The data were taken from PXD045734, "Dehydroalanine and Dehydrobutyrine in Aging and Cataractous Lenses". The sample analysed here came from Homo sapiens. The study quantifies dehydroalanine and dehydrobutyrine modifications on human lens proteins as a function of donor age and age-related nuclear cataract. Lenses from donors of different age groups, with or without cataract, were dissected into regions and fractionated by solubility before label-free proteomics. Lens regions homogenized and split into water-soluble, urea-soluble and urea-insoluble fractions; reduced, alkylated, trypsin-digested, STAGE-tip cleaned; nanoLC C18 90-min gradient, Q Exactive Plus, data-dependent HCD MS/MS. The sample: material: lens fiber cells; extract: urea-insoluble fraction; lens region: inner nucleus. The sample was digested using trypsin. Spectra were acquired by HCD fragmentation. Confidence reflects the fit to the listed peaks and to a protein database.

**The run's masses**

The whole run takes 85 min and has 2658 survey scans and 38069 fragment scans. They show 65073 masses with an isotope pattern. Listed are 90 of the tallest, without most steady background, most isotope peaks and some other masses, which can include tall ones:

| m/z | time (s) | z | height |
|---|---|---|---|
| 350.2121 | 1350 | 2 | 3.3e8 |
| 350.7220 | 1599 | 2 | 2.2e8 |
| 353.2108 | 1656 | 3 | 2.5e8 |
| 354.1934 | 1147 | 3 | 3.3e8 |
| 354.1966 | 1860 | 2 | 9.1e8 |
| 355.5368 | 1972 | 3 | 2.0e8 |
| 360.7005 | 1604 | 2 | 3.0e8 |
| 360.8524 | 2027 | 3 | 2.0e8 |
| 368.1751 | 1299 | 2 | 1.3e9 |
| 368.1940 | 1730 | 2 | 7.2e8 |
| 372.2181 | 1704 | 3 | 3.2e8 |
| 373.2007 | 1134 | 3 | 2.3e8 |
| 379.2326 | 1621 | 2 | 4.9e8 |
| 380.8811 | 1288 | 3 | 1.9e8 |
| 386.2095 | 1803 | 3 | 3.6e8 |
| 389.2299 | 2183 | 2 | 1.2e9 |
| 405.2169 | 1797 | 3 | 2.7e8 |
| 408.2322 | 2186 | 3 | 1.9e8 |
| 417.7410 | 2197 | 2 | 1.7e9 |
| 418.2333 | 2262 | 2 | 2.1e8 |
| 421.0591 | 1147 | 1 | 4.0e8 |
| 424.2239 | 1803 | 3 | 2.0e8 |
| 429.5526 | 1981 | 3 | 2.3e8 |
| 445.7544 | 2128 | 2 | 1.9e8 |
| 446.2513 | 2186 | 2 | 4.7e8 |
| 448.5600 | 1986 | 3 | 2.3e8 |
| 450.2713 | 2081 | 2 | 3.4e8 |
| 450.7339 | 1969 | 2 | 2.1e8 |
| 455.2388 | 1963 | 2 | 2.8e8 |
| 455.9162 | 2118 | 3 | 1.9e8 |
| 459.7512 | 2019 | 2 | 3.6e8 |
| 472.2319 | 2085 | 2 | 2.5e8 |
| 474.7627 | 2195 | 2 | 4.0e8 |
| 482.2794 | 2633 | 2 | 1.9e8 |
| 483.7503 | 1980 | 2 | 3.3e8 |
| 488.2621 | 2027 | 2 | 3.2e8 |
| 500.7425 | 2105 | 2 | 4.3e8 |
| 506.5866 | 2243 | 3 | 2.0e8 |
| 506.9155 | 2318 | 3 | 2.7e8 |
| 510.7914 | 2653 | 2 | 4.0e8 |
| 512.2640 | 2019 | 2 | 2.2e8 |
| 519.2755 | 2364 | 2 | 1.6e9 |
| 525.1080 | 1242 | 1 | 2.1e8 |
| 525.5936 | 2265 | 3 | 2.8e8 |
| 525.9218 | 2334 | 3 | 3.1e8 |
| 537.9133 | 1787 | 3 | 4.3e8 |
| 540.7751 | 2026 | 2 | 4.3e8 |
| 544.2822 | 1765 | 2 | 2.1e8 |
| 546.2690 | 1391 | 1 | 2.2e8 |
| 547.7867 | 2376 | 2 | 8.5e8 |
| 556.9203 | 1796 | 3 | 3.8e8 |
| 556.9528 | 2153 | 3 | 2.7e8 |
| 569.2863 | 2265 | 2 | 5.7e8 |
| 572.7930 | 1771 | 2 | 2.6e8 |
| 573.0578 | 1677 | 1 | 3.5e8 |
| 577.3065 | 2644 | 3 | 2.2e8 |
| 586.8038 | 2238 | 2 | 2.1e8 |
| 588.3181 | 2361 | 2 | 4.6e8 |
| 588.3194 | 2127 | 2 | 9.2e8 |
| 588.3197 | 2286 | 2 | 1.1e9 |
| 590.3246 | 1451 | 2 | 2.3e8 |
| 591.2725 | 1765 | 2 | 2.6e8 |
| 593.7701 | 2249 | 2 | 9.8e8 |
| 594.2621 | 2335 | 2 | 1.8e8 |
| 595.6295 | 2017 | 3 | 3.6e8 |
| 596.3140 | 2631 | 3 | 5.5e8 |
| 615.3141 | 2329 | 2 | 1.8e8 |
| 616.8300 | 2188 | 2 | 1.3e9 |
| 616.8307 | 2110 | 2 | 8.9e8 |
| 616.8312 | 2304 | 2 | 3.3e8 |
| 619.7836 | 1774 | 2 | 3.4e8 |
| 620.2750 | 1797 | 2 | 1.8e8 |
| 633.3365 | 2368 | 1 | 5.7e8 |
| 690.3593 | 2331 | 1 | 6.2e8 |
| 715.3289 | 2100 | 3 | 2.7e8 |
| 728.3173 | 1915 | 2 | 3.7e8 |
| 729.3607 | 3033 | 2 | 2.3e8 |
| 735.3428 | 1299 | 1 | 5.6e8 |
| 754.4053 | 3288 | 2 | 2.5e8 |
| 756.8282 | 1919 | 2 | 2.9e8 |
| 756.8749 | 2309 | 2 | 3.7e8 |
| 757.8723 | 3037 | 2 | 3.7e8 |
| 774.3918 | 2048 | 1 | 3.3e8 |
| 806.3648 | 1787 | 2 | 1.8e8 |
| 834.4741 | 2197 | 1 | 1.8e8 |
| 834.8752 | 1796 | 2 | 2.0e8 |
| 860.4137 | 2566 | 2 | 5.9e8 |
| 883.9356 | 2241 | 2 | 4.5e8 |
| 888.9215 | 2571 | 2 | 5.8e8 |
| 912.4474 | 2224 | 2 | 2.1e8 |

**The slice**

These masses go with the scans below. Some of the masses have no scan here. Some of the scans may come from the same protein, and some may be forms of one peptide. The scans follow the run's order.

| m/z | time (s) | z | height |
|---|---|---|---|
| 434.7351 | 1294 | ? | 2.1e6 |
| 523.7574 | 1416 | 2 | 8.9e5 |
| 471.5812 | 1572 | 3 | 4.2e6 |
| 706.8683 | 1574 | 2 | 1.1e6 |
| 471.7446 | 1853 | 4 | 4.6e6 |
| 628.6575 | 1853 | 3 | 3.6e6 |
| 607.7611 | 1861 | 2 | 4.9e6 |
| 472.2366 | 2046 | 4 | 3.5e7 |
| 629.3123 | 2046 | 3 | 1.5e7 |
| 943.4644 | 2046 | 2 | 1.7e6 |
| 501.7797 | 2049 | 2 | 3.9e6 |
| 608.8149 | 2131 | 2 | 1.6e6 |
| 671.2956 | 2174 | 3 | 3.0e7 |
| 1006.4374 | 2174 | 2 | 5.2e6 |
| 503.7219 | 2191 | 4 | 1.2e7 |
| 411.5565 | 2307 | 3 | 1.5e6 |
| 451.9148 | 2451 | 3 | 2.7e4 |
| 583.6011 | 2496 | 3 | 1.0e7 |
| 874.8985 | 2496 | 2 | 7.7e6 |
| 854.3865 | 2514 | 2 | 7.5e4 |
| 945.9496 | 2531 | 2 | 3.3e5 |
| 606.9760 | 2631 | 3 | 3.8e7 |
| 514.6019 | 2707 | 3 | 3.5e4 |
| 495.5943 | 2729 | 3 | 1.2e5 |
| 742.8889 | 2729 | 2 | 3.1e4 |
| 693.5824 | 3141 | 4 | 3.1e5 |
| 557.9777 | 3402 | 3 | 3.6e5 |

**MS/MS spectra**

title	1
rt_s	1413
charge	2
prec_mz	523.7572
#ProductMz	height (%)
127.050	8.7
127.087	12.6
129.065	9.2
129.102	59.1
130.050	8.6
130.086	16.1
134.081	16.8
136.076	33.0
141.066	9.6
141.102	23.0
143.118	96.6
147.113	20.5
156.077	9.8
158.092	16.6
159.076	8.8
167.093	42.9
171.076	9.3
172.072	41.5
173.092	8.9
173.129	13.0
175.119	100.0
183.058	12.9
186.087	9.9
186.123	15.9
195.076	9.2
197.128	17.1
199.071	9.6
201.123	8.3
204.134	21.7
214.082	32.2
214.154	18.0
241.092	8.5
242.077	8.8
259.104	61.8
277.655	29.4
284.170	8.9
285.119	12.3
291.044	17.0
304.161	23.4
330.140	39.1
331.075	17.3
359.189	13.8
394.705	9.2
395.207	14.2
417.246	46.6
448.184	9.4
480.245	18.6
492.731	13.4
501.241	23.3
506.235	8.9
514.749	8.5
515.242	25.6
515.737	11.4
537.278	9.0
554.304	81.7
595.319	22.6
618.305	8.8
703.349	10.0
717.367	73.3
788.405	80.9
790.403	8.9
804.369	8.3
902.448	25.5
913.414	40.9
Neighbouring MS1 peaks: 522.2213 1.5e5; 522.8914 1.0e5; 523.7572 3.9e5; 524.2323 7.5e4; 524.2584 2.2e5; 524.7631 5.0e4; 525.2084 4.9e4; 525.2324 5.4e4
Top candidate: GSNAYHIER
Posterior probability: 99%
Protein: Beta-crystallin A3 (CRYBA1, P05813)
Fragment matches: 175.119 is y1; 554.304 is y4; 788.405 is y6; 717.367 is y5; 259.104 is b3; 417.246 is y3; 330.140 is b4; 136.076 is imm. Y; 277.655 is y4++; 515.242 is parent-NH3++; 902.448 is y7; 304.161 is y2; 158.092 is y1-NH3; 359.189 is y5++; 186.087 is int. NA; 394.705 is y6++; 537.278 is y4-NH3; 242.077 is b3-NH3; 127.050 is b2-H2O; 241.092 is b3-H2O; 514.749 is parent-H2O++

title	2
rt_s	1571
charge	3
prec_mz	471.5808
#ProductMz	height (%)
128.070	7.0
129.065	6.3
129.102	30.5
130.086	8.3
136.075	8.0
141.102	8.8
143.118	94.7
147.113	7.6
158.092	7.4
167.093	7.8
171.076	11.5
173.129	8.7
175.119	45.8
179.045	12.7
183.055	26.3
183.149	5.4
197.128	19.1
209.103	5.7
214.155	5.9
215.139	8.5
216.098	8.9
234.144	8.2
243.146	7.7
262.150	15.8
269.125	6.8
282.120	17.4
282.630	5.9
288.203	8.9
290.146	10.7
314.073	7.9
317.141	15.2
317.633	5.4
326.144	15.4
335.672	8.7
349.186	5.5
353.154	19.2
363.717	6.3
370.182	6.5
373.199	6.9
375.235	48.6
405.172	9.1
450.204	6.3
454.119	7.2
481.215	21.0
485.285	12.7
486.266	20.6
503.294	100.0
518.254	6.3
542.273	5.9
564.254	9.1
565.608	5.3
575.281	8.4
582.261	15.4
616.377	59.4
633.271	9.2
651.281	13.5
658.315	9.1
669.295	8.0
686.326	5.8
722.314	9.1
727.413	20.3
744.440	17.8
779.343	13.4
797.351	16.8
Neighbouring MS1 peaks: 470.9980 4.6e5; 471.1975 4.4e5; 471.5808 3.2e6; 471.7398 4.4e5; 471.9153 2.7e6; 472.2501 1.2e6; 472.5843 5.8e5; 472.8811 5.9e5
Top candidate: GSHAQTSQIQSIR
Posterior probability: 99%
Protein: Beta-crystallin A3 (CRYBA1, P05813)
Fragment matches: 503.294 is y4; 616.377 is y5; 375.235 is y3; 175.119 is y1; 481.215 is b5; 486.266 is y4-NH3; 727.413 is y6-NH3; 353.154 is b4; 744.440 is y6; 282.120 is b3; 797.351 is b8; 582.261 is b6; 326.144 is b7-H2O++; 651.281 is b7-H2O; 779.343 is b8-H2O; 485.285 is y4-H2O; 564.254 is b6-H2O; 216.098 is int. SQ; 288.203 is y2; 669.295 is b7; 243.146 is y4-H2O++; 158.092 is y1-NH3; 363.717 is y6-H2O++; 282.630 is b6-H2O++; 209.103 is int. HA

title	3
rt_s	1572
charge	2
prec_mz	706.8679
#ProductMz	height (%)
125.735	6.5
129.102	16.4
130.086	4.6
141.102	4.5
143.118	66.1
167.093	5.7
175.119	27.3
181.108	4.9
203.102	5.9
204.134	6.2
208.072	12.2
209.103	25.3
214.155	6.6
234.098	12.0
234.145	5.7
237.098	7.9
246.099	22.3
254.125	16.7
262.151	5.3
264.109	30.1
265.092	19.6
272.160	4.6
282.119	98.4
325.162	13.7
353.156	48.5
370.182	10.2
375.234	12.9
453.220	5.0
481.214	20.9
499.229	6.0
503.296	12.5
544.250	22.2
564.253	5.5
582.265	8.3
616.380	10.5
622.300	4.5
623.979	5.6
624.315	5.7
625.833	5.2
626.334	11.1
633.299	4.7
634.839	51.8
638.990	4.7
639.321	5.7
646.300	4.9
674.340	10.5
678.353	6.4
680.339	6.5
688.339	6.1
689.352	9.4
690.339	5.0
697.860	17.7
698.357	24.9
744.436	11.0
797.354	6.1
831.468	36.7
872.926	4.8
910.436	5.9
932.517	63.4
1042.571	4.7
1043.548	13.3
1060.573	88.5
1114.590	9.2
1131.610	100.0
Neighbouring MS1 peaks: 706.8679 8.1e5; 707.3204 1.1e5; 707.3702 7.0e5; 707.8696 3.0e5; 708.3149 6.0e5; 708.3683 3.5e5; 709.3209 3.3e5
Same neutral mass as scan 2, in a different charge state and at about the same time. Shared peaks include scan 2's b5, b6, b8, y1, y3, y4, y5 and y6.
Top candidate: GSHAQTSQIQSIR
Posterior probability: 99%
Protein: Beta-crystallin A3 (CRYBA1, P05813)
Fragment matches: 1131.610 is y10; 282.119 is b3; 1060.573 is y9; 932.517 is y8; 634.839 is y11++; 353.156 is b4; 831.468 is y7; 264.109 is b3-H2O; 175.119 is y1; 209.103 is int. HA; 698.357 is parent-NH3++; 481.214 is b5; 697.860 is parent-H2O++; 254.125 is a3; 325.162 is a4; 1043.548 is y9-NH3; 375.234 is y3; 503.296 is y4; 744.436 is y6; 616.380 is y5; 1114.590 is y10-NH3; 582.265 is b6; 678.353 is y12++; 797.354 is b8; 910.436 is b9; 564.253 is b6-H2O; 625.833 is y11-H2O++; 453.220 is a5; 181.108 is int. HA-CO; 1042.571 is y9-H2O

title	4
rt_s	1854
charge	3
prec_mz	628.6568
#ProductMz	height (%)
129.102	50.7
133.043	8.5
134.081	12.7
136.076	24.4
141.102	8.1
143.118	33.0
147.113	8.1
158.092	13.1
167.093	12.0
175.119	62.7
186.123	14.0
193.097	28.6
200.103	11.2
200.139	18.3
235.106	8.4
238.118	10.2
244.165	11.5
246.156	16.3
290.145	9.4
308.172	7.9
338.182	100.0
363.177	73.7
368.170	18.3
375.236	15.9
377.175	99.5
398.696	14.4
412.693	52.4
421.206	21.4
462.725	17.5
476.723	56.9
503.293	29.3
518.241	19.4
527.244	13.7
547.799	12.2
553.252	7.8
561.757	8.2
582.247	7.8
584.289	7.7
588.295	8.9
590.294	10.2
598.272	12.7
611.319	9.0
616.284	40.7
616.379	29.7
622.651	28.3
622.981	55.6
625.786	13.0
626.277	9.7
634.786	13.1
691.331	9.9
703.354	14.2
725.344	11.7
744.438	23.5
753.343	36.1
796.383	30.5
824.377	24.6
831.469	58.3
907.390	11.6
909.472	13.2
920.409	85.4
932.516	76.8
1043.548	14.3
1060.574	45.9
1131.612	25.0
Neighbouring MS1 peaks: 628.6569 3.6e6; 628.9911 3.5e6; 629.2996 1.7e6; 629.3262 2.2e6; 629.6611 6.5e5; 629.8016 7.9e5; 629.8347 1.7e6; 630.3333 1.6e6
Relative to scan 3, this peptide measures about 471.23 Da heavier. The peaks in common include that scan's y3, y4, y5, y6, y7, y8, y9 and y10. Moved by the same mass: that scan's b3 to 753.343 (b6 here), b4 to 824.377 (b7 here).
Top candidate: REWGSHAQTSQIQSIR
Posterior probability: 99%
Protein: Beta-crystallin A3 (CRYBA1, P05813)
Fragment matches: 377.175 is b6++; 932.516 is y8; 175.119 is y1; 831.469 is y7; 476.723 is b8++; 622.981 is parent-NH3+++; 412.693 is b7++; 1060.574 is y9; 616.284 is b5; 753.343 is b6; 796.383 is a7; 616.379 is y5; 503.293 is y4; 622.651 is parent-H2O+++; 1131.612 is y10; 824.377 is b7; 744.438 is y6; 518.241 is b9-H2O++; 368.170 is b6-H2O++; 375.236 is y3; 1043.548 is y9-NH3; 527.244 is b9++; 634.786 is b11++; 158.092 is y1-NH3; 625.786 is b11-H2O++; 598.272 is b5-H2O; 725.344 is a6; 200.103 is int. AQ; 691.331 is b12++; 626.277 is b11-NH3++; 561.757 is b10-H2O++

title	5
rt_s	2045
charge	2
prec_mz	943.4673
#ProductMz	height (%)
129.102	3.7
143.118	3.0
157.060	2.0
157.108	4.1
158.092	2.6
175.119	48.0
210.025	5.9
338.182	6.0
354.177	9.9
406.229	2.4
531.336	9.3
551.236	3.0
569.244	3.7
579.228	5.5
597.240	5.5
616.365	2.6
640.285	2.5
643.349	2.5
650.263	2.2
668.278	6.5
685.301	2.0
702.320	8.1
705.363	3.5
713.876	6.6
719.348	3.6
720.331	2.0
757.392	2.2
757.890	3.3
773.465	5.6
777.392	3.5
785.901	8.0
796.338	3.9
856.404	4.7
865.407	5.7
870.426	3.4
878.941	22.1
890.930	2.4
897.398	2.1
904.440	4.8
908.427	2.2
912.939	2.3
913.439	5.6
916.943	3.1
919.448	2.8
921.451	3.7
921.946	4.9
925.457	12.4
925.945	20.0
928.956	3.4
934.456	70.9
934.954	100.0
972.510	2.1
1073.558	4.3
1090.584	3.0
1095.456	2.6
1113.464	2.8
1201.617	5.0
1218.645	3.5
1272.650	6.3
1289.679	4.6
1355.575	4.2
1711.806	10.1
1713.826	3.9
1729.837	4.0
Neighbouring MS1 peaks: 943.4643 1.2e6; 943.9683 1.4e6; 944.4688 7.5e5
Top candidate: EWGSHAQTSQ(deam)IQ(deam)SIRR
Posterior probability: 98%
Protein: Beta-crystallin A3 (CRYBA1, P05813)
Fragment matches: 934.954 is parent-NH3++; 934.456 is parent-H2O++; 175.119 is y1; 878.941 is y15++; 1711.806 is b15; 531.336 is y4; 785.901 is y14++; 713.876 is y12++; 668.278 is b6; 1272.650 is y11-NH3; 773.465 is y6; 597.240 is b5; 579.228 is b5-H2O; 1201.617 is y10-NH3; 856.404 is b15++; 1289.679 is y11; 1073.558 is y9-NH3; 1355.575 is b12; 157.108 is y1-H2O; 796.338 is b7; 569.244 is a5; 1218.645 is y10; 705.363 is y12-NH3++; 777.392 is y14-NH3++; 870.426 is y15-NH3++; 757.890 is y13++ 13C; 1090.584 is y9; 1113.464 is b10; 1095.456 is b10-H2O; 158.092 is y1-NH3; 643.349 is y5-NH3; 640.285 is a6; 650.263 is b6-H2O; 757.392 is y13++; 972.510 is y8-NH3

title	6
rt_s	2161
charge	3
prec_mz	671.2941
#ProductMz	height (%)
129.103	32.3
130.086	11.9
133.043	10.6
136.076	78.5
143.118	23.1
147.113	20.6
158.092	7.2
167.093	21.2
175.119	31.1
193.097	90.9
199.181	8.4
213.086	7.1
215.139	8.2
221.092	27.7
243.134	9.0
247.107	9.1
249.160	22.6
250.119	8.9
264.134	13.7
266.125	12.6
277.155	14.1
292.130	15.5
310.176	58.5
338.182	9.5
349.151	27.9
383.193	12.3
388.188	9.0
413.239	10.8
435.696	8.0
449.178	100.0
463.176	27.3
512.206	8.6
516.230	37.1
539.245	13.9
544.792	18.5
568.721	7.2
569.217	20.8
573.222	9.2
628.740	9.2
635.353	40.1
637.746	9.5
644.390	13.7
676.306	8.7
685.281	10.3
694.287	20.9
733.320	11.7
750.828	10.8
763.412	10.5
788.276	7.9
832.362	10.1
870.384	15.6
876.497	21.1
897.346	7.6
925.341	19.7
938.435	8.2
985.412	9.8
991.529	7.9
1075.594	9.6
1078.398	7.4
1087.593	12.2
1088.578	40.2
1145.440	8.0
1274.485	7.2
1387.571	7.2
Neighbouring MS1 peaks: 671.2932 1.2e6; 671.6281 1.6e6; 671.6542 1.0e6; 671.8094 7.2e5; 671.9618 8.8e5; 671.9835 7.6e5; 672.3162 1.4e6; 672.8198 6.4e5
Top candidate: GYQYILEC(cam)DH(cam)HGGDYK
Posterior probability: 50%
Runners-up: GYQYILEC(cam)DHH(cam)GGDYK - 25%
The site of the modification is ambiguous.
Protein: Beta-crystallin A3 (CRYBA1, P05813), if the peptide is right
Fragment matches (first sequence): 193.097 is a2; 136.076 is imm. Y; 310.176 is y2; 129.103 is y1-H2O; 349.151 is b3; 221.092 is b2; 694.287 is y11++; 147.113 is y1; 870.384 is y7; 539.245 is y5; 130.086 is y1-NH3; 750.828 is y12++; 133.043 is imm. C(cam); 685.281 is y11-H2O++; 832.362 is y13++; 985.412 is y8; 637.746 is y10++; 573.222 is y9++; 628.740 is y10-H2O++; 676.306 is y6; 1145.440 is y9; 435.696 is y7++; 1387.571 is y11; 1274.485 is y10

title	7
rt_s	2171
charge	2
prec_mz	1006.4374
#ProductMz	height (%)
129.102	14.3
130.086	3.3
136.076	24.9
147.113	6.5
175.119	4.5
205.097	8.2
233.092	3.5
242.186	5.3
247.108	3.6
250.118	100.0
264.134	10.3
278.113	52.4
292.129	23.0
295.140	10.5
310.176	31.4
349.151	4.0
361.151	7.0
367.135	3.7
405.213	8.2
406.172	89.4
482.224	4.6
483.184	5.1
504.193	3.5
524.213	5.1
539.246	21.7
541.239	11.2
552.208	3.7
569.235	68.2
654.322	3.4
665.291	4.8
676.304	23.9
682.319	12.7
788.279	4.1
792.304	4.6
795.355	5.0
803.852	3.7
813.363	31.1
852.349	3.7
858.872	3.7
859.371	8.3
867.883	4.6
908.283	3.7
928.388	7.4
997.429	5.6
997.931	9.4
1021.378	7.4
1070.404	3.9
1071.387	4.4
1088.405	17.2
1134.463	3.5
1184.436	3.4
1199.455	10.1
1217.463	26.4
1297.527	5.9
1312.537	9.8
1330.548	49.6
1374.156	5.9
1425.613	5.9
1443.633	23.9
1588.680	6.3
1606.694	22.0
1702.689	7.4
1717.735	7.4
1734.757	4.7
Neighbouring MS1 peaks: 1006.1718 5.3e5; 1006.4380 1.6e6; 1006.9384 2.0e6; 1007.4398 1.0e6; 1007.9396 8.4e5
Top candidate: (cam)-GYQYILEC(cam)DHHGGDYK
Posterior probability: 70%
Protein: Beta-crystallin A3 (CRYBA1, P05813), if the peptide is right
Fragment matches: 250.118 is a2; 406.172 is b3; 569.235 is b4; 278.113 is b2; 1330.548 is y11; 310.176 is y2; 813.363 is y7; 1217.463 is y10; 136.076 is imm. Y; 676.304 is y6; 1443.633 is y12; 292.129 is int. YQ; 1606.694 is y13; 539.246 is y5; 129.102 is y1-H2O; 682.319 is b5; 541.239 is a4; 264.134 is int. YQ-CO; 1199.455 is y10-H2O; 1312.537 is y11-H2O; 997.931 is parent-H2O++ 13C; 859.371 is y14-NH3++; 405.213 is int. QYI; 928.388 is y8; 1702.689 is b14; 1717.735 is y14-NH3; 147.113 is y1; 1588.680 is y13-H2O; 1425.613 is y12-H2O; 997.429 is parent-H2O++; 795.355 is y7-H2O; 665.291 is b5-NH3; 1734.757 is y14; 867.883 is y14++; 482.224 is y4; 1071.387 is y9-NH3; 1070.404 is y9-H2O; 552.208 is b4-NH3; 803.852 is y13++; 858.872 is y14-H2O++; 367.135 is int. HGGD; 654.322 is a5; 130.086 is y1-NH3

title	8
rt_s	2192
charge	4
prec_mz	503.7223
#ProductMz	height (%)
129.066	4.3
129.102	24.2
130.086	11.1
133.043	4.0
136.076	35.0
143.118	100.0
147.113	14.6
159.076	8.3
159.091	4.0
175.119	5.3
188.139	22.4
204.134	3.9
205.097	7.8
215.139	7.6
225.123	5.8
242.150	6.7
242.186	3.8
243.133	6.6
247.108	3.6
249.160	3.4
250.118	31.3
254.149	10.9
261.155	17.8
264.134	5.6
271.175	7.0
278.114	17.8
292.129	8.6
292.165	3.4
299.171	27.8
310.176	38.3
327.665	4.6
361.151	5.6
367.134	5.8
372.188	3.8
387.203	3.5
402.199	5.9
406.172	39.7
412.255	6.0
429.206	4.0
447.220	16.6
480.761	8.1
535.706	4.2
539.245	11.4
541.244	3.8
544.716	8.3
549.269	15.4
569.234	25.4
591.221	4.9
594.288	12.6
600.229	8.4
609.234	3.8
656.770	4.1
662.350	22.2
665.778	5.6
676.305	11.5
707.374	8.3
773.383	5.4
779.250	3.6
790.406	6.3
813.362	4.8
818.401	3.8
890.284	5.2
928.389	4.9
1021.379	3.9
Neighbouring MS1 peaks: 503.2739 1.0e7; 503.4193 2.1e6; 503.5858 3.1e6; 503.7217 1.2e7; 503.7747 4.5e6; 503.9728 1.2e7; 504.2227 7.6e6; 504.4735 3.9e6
Top candidate: (cam)-GYQYILEC(cam)DHHGGDYK
Posterior probability: 75%
Protein: Beta-crystallin A3 (CRYBA1, P05813), if the peptide is right
Fragment matches: 406.172 is b3; 310.176 is y2; 136.076 is imm. Y; 250.118 is a2; 569.234 is b4; 129.102 is y1-H2O; 278.114 is b2; 147.113 is y1; 676.305 is y6; 539.245 is y5; 130.086 is y1-NH3; 600.229 is y10-H2O++; 544.716 is y9++; 367.134 is int. HGGD; 665.778 is y11++; 928.389 is y8; 813.362 is y7; 535.706 is y9-H2O++; 656.770 is y11-H2O++; 133.043 is imm. C(cam); 609.234 is y10++; 292.165 is y2-H2O

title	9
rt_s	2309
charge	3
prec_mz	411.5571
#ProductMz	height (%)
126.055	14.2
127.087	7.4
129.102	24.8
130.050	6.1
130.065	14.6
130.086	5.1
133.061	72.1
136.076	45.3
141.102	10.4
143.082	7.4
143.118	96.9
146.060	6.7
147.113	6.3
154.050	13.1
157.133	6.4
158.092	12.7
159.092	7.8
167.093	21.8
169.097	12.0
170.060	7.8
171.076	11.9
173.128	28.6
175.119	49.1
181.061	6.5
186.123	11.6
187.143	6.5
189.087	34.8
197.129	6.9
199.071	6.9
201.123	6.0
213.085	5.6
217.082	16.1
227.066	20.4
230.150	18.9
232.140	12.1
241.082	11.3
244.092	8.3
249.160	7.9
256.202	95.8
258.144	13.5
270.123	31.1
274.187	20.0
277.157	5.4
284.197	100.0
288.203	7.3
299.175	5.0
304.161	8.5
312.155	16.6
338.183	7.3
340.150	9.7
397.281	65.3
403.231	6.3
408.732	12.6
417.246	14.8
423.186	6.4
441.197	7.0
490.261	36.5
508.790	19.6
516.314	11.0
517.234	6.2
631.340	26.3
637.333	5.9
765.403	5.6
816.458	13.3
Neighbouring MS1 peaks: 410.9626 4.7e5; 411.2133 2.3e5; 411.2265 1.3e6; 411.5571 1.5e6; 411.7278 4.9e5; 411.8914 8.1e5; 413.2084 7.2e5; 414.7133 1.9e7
Top candidate: SESLK(cam)DVLER
Posterior probability: 75%
Protein: Bisphosphoglycerate mutase (BPGM, P07738), if the peptide is right
Fragment matches: 175.119 is y1; 189.087 is a2; 631.340 is y5; 508.790 is y8++; 217.082 is b2; 417.246 is y3; 816.458 is y6; 158.092 is y1-NH3; 408.732 is y6++; 516.314 is y4; 304.161 is y2; 199.071 is b2-H2O

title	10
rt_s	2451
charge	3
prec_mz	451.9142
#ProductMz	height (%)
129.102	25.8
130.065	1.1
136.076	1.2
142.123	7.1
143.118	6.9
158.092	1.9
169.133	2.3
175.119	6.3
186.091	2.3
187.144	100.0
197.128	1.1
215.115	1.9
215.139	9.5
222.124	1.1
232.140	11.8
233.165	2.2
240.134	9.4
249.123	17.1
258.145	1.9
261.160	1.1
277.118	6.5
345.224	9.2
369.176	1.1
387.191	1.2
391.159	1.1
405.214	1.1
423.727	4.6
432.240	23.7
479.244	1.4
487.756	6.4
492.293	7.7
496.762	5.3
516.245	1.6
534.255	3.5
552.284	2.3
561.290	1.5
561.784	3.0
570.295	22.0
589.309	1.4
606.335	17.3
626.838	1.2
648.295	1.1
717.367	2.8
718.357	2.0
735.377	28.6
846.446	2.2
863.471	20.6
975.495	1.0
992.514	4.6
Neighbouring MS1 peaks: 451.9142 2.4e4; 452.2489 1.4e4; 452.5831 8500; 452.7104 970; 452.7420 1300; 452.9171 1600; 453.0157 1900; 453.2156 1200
Top candidate: TIFEKENFIGR
Posterior probability: 99%
Protein: Beta-crystallin A3 (CRYBA1, P05813)
Fragment matches: 187.144 is a2; 735.377 is y6; 432.240 is y7++; 570.295 is y9++; 863.471 is y7; 606.335 is y5; 249.123 is int. FE-CO; 232.140 is y2; 215.139 is b2; 240.134 is int. EK-H2O; 345.224 is y3; 492.293 is y4; 277.118 is int. FE; 487.756 is y8-H2O++; 175.119 is y1; 496.762 is y8++; 992.514 is y8; 423.727 is y7-NH3++; 534.255 is int. FEKE; 717.367 is y6-H2O; 846.446 is y7-NH3; 233.165 is int. IF-CO; 718.357 is y6-NH3; 158.092 is y1-NH3; 215.115 is y2-NH3; 258.145 is int. EK; 561.290 is y9-H2O++; 589.309 is y5-NH3; 626.838 is y10++; 261.160 is int. IF; 405.214 is int. FEK; 391.159 is int. ENF; 197.128 is b2-H2O; 975.495 is y8-NH3

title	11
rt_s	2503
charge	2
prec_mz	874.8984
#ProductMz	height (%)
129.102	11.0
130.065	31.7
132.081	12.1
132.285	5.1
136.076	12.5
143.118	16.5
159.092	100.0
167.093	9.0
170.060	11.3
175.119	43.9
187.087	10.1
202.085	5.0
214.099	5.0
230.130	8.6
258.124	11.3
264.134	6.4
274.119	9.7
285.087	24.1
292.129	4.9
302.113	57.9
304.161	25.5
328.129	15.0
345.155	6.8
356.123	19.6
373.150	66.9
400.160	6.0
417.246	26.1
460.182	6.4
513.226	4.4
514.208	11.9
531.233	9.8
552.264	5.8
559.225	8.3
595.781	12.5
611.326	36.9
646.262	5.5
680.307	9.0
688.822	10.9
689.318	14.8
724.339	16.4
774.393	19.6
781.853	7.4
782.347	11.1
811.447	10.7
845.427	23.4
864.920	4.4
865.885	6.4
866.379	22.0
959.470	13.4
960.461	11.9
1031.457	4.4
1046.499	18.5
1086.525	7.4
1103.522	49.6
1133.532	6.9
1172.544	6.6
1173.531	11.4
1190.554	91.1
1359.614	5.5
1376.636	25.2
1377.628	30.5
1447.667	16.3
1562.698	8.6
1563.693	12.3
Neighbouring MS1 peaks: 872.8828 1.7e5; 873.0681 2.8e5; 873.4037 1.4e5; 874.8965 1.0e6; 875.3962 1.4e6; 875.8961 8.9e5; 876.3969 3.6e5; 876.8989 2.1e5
Against scan 1, the neutral mass is about 702.28 Da heavier. Shared peaks include that scan's y1, y2 and y3.
Top candidate: WDAWSGSNAYH(cam)IER
Posterior probability: 90%
Protein: Beta-crystallin A3 (CRYBA1, P05813)
Fragment matches: 159.092 is imm. W; 1190.554 is y10; 373.150 is b3; 302.113 is b2; 1103.522 is y9; 175.119 is y1; 611.326 is y4; 1377.628 is y11 13C; 417.246 is y3; 304.161 is y2; 1376.636 is y11; 845.427 is y6; 866.379 is parent-NH3++; 774.393 is y5; 1046.499 is y8; 724.339 is y12++; 1447.667 is y12; 689.318 is y11++ 13C; 959.470 is y7; 595.781 is y10++; 136.076 is imm. Y; 1563.693 is y13 13C; 1173.531 is y10-NH3; 258.124 is int. AW; 688.822 is y11++; 531.233 is a4; 274.119 is a2; 680.307 is y11-NH3++; 230.130 is int. AW-CO; 1562.698 is y13; 559.225 is b4; 781.853 is y13++; 345.155 is a3; 1172.544 is y10-H2O; 865.885 is parent-H2O++; 460.182 is int. DAWS; 552.264 is y9++; 646.262 is b5; 1359.614 is y11-NH3

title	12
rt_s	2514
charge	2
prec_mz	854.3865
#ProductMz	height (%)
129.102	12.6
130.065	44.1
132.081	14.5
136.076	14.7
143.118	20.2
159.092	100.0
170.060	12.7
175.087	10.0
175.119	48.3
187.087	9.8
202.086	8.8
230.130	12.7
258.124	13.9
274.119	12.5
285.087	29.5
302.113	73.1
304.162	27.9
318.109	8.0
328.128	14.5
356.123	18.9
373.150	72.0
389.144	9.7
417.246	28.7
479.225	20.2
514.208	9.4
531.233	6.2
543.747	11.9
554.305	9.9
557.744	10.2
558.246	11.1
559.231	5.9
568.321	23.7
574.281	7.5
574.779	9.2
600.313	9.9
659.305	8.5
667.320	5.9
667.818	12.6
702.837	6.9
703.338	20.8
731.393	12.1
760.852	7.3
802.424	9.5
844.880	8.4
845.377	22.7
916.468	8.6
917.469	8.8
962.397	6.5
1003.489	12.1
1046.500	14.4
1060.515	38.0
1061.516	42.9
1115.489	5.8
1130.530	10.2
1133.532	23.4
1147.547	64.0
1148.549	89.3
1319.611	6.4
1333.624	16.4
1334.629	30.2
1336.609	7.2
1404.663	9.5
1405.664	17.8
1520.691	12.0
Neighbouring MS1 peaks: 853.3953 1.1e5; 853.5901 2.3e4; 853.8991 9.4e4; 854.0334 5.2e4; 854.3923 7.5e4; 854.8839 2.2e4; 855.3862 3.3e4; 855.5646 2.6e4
Against scan 11, the neutral mass is about 41.02 Da lighter. Recurring here: scan 11's b2, b3, y1, y2 and y3.
Top candidate: WDAW(ox)SGSNAYHIER
Posterior probability: 75%
Protein: Beta-crystallin A3 (CRYBA1, P05813), if the peptide is right
Fragment matches: 159.092 is imm. W; 302.113 is b2; 373.150 is b3; 175.119 is y1; 417.246 is y3; 304.162 is y2; 1133.532 is y10; 845.377 is parent-H2O++; 136.076 is imm. Y; 1046.500 is y9; 274.119 is a2; 554.305 is y4; 389.144 is int. DAW(ox); 659.305 is y11-H2O++

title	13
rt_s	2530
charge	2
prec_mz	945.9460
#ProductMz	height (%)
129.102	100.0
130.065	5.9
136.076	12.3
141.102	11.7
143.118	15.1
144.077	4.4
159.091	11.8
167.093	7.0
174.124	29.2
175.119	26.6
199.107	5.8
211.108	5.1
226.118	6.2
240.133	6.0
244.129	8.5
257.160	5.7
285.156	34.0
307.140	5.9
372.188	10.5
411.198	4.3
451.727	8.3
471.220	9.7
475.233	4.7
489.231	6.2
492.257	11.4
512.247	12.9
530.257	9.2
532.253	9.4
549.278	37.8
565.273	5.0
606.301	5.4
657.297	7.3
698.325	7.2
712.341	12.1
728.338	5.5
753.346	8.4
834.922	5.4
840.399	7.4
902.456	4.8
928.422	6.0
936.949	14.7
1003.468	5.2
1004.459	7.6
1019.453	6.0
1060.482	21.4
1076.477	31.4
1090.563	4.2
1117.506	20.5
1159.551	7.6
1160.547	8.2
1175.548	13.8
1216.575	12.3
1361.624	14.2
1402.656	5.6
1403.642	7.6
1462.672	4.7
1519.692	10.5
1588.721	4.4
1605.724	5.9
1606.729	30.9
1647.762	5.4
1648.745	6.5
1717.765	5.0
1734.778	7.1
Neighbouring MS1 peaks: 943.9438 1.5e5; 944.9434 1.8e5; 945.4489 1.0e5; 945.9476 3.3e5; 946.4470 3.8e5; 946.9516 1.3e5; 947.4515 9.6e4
Top candidate: (carb)-IQSGAWVC(cam)YQYPGYR
Posterior probability: 40%
Protein: Beta-crystallin A3 (CRYBA1, P05813), if the peptide is right
Fragment matches: 129.102 is a1; 285.156 is b2; 1606.729 is y13; 175.119 is y1; 136.076 is imm. Y; 159.091 is imm. W; 492.257 is y4; 372.188 is b3; 1519.692 is y12; 1734.778 is y14; 257.160 is a2; 1717.765 is y14-NH3; 1462.672 is y11; 475.233 is y4-NH3; 1588.721 is y13-H2O; 411.198 is b4-H2O

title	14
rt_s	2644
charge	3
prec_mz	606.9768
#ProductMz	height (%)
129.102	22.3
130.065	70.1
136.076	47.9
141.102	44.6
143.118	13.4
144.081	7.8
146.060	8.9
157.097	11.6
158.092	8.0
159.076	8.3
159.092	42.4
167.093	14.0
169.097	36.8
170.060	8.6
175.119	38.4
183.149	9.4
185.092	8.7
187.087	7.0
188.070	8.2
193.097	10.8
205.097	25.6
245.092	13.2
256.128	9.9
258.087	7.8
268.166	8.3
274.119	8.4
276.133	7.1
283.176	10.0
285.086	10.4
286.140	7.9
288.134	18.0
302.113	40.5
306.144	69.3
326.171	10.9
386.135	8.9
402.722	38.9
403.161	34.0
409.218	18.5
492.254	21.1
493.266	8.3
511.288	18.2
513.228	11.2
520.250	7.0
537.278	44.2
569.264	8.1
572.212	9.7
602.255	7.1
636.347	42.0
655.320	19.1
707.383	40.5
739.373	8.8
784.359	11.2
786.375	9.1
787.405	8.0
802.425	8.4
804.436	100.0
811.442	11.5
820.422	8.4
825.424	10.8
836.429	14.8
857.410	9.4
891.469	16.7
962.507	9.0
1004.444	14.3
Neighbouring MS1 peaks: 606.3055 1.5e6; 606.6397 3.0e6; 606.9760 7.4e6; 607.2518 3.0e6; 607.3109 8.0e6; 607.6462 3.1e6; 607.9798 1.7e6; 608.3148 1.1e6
Top candidate: not identified

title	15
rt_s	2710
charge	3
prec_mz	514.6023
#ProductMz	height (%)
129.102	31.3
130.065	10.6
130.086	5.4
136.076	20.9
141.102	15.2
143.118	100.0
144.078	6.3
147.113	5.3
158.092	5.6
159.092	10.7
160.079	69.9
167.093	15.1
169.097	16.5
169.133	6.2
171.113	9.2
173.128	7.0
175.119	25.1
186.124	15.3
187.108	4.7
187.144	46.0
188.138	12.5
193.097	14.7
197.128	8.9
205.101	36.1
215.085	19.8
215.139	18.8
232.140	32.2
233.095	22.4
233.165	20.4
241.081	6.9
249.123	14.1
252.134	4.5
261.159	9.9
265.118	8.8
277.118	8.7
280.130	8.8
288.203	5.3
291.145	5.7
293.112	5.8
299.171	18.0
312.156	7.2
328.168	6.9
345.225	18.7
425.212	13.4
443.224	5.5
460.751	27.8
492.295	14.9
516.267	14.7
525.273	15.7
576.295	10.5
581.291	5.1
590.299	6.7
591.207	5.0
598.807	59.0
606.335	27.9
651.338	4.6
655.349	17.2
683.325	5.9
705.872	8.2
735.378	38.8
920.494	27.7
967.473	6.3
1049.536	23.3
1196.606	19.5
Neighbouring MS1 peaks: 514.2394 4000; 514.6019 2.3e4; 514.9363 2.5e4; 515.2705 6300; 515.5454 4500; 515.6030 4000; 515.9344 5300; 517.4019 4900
Relative to scan 10, this peptide measures about 188.06 Da heavier. The peaks in common include that scan's y1, y2, y3, y4, y5 and y6.
Top candidate: MTIFEK(cam)ENFIGR
Posterior probability: 90%
Protein: Beta-crystallin A3 (CRYBA1, P05813)
Fragment matches: 143.118 is int. IG-CO; 598.807 is y9++; 187.144 is int. TI-CO; 735.378 is y6; 205.101 is a2; 232.140 is y2; 606.335 is y5; 460.751 is y7++; 920.494 is y7; 175.119 is y1; 1049.536 is y8; 233.095 is b2; 233.165 is int. IF-CO; 215.085 is b2-H2O; 1196.606 is y9; 215.139 is int. TI; 345.225 is y3; 655.349 is y10++; 525.273 is y8++; 492.295 is y4; 516.267 is y8-H2O++; 249.123 is int. FE-CO; 261.159 is int. IF; 171.113 is int. IG; 197.128 is int. TI-H2O; 277.118 is int. FE; 705.872 is y11++; 328.168 is b3-H2O; 590.299 is y9-NH3++; 158.092 is y1-NH3

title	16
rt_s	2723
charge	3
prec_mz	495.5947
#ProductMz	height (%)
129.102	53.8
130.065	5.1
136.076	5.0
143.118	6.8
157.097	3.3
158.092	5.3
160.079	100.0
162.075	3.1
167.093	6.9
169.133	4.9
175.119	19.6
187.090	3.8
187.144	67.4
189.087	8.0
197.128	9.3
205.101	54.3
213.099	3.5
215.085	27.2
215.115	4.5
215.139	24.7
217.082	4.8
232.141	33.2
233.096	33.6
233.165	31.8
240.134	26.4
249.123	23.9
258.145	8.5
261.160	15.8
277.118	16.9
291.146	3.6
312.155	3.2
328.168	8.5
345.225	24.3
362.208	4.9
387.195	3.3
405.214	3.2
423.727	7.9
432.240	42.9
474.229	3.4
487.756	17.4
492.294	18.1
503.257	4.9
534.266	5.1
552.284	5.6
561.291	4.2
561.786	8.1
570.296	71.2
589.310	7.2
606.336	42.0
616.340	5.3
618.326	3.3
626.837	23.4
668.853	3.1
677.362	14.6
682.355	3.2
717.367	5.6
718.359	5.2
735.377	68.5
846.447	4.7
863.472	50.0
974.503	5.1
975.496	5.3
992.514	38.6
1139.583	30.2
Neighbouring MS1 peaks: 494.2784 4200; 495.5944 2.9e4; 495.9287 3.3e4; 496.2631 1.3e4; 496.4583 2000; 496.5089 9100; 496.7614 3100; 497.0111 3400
Relative to scan 15, this peptide measures about 57.02 Da lighter. The peaks in common include that scan's b2, y1, y2, y3, y4, y5 and y6. Moved by the same mass, divided by the ion's charge: that scan's y7 to 863.472, y7++ to 432.240, y8 to 992.514, y9 to 1139.583, y9++ to 570.296.
Top candidate: MTIFEKENFIGR
Posterior probability: 99%
Protein: Beta-crystallin A3 (CRYBA1, P05813)
Fragment matches: 570.296 is y9++; 735.377 is y6; 187.144 is int. TI-CO; 205.101 is a2; 863.472 is y7; 432.240 is y7++; 606.336 is y5; 992.514 is y8; 233.096 is b2; 232.141 is y2; 233.165 is int. IF-CO; 1139.583 is y9; 215.085 is b2-H2O; 240.134 is int. EK-H2O; 215.139 is int. TI; 345.225 is y3; 249.123 is int. FE-CO; 626.837 is y10++; 175.119 is y1; 492.294 is y4; 487.756 is y8-H2O++; 277.118 is int. FE; 261.160 is int. IF; 677.362 is y11++; 197.128 is int. TI-H2O; 258.145 is int. EK; 328.168 is b3-H2O; 561.786 is y9-NH3++; 423.727 is y7-NH3++; 589.310 is y5-NH3; 717.367 is y6-H2O; 158.092 is y1-NH3; 975.496 is y8-NH3; 974.503 is y8-H2O; 362.208 is int. TIF; 846.447 is y7-NH3; 215.115 is y2-NH3; 561.291 is y9-H2O++; 618.326 is y10-NH3++; 405.214 is int. FEK; 668.853 is y11-NH3++

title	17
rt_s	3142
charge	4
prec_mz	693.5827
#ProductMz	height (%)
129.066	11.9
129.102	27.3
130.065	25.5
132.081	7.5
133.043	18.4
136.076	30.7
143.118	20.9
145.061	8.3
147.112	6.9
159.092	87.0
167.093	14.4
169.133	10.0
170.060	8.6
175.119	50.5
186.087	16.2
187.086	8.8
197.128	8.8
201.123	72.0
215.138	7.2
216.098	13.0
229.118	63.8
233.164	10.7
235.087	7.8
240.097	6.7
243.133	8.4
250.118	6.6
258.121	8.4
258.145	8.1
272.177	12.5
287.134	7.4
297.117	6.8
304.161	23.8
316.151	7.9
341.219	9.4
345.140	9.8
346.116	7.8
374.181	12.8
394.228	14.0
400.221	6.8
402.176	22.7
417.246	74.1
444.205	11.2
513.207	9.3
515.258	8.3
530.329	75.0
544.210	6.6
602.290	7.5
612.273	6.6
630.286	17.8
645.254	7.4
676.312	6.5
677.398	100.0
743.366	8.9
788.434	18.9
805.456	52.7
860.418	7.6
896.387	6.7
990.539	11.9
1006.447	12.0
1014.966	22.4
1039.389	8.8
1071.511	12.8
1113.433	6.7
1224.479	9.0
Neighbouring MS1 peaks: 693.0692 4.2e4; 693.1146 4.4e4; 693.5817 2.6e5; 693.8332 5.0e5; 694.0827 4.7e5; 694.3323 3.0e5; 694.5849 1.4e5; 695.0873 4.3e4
Top candidate: VESGAWIGYEH(cam)TSFC(cam)GQQFILER
Posterior probability: 55%
Runners-up: VESGAWIGYE(cam)HTSFC(cam)GQQFILER - 15%
The site of the modification is ambiguous.
Protein: Beta-crystallin A3 (CRYBA1, P05813), if the peptide is right
Fragment matches (first sequence): 677.398 is y5; 159.092 is imm. W; 530.329 is y4; 417.246 is y3; 201.123 is a2; 229.118 is b2; 805.456 is y6; 175.119 is y1; 136.076 is imm. Y; 304.161 is y2; 402.176 is int. SGAW; 1014.966 is y16++; 788.434 is y6-NH3; 133.043 is imm. C(cam); 630.286 is b6; 186.087 is int. GQ; 394.228 is y6-H2O++; 216.098 is int. SGA; 1071.511 is y17++; 1006.447 is y16-NH3++; 990.539 is y8; 129.066 is int. GA; 444.205 is b5; 345.140 is int. ESGA; 743.366 is b7; 243.133 is int. LE; 258.121 is int. AW; 145.061 is int. SG; 316.151 is b3; 346.116 is int. C(cam)GQ; 602.290 is a6; 287.134 is y2-NH3; 215.138 is int. LE-CO; 400.221 is y3-NH3; 612.273 is b6-H2O

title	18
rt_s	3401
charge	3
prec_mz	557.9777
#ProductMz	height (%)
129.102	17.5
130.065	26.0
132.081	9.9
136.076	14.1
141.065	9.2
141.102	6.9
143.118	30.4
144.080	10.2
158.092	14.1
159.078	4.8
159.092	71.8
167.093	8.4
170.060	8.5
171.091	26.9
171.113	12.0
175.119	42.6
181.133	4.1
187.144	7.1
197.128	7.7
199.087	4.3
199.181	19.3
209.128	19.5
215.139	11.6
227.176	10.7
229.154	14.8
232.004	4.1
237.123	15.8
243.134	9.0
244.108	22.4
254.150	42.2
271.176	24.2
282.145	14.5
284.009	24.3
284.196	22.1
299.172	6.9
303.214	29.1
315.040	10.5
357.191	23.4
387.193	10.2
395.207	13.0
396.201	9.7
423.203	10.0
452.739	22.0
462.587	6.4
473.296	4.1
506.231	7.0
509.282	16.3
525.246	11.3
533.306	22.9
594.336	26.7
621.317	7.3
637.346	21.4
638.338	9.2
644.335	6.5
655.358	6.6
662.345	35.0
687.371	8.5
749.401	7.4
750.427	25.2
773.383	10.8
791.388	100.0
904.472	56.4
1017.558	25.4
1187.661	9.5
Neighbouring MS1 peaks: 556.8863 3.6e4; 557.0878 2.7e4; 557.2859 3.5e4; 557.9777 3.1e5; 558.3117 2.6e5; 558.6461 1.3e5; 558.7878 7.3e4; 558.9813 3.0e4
Top candidate: (cam)-QLWGLLIEETEKR
Posterior probability: 55%
Protein: Spectrin beta chain, non-erythrocytic 1 (SPTBN1, Q01082), if the peptide is right
Fragment matches: 791.388 is y6; 159.092 is imm. W; 904.472 is y7; 175.119 is y1; 662.345 is y5; 143.118 is int. GL-CO; 303.214 is y2; 594.336 is y10++; 1017.558 is y8; 750.427 is b6-H2O; 271.176 is a2; 357.191 is int. LWG; 533.306 is y4; 244.108 is int. WG; 284.196 is int. GLL; 452.739 is y7++; 637.346 is b5-H2O; 199.181 is int. LL-CO; 509.282 is y8++; 282.145 is b2-NH3; 158.092 is a1; 171.113 is int. GL; 215.139 is int. IE-CO; 525.246 is b4-NH3; 773.383 is y6-H2O; 227.176 is int. LL; 387.193 is y6-H2O++; 396.201 is y6++; 1187.661 is y10; 243.134 is int. IE; 687.371 is y11++; 749.401 is b12++; 299.172 is b2; 655.358 is b5; 644.335 is y5-H2O

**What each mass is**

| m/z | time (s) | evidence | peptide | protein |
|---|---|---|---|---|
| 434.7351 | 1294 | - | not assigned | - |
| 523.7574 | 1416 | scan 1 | GSNAYHIER | CRYBA1 |
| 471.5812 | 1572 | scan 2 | GSHAQTSQIQSIR | CRYBA1 |
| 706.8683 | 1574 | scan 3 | GSHAQTSQIQSIR | CRYBA1 |
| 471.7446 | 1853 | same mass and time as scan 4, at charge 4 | REWGSHAQTSQIQSIR | CRYBA1 |
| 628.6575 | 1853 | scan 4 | REWGSHAQTSQIQSIR | CRYBA1 |
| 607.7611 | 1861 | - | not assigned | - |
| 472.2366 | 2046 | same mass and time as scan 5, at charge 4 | EWGSHAQTSQ(deam)IQ(deam)SIRR | CRYBA1 |
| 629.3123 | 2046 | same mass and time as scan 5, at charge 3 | EWGSHAQTSQ(deam)IQ(deam)SIRR | CRYBA1 |
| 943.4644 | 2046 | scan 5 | EWGSHAQTSQ(deam)IQ(deam)SIRR | CRYBA1 |
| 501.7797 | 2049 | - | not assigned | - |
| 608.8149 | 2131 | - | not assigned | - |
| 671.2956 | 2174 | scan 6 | GYQYILEC(cam)DH(cam)HGGDYK (only a guess) | CRYBA1, if the peptide is right |
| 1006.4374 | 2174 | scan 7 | (cam)-GYQYILEC(cam)DHHGGDYK (uncertain) | CRYBA1, if the peptide is right |
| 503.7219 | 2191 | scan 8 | (cam)-GYQYILEC(cam)DHHGGDYK (uncertain) | CRYBA1, if the peptide is right |
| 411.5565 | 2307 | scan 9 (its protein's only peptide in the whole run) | SESLK(cam)DVLER (uncertain) | BPGM, if the peptide is right (rests on one peptide) |
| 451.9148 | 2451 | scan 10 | TIFEKENFIGR | CRYBA1 |
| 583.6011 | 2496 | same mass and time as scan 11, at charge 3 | WDAWSGSNAYH(cam)IER | CRYBA1 |
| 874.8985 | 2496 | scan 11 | WDAWSGSNAYH(cam)IER | CRYBA1 |
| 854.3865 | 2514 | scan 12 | WDAW(ox)SGSNAYHIER (uncertain) | CRYBA1, if the peptide is right |
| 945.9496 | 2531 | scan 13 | (carb)-IQSGAWVC(cam)YQYPGYR (only a guess) | CRYBA1, if the peptide is right |
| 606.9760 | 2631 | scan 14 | not assigned | - |
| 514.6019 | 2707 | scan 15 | MTIFEK(cam)ENFIGR | CRYBA1 |
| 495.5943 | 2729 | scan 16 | MTIFEKENFIGR | CRYBA1 |
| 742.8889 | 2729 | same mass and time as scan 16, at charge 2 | MTIFEKENFIGR | CRYBA1 |
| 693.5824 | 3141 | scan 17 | VESGAWIGYEH(cam)TSFC(cam)GQQFILER (uncertain) | CRYBA1, if the peptide is right |
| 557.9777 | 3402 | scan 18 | (cam)-QLWGLLIEETEKR (uncertain) | SPTBN1, if the peptide is right |

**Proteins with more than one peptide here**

- Scans 1, 2, 3, 4, 5, 10, 11, 15 and 16: 7 peptides of Beta-crystallin A3 (CRYBA1, P05813). These scans cover residues 96-109, 126-137 and 196-212 of its 215 residues. Scans 6, 7, 8, 12, 13 and 17 may belong here too.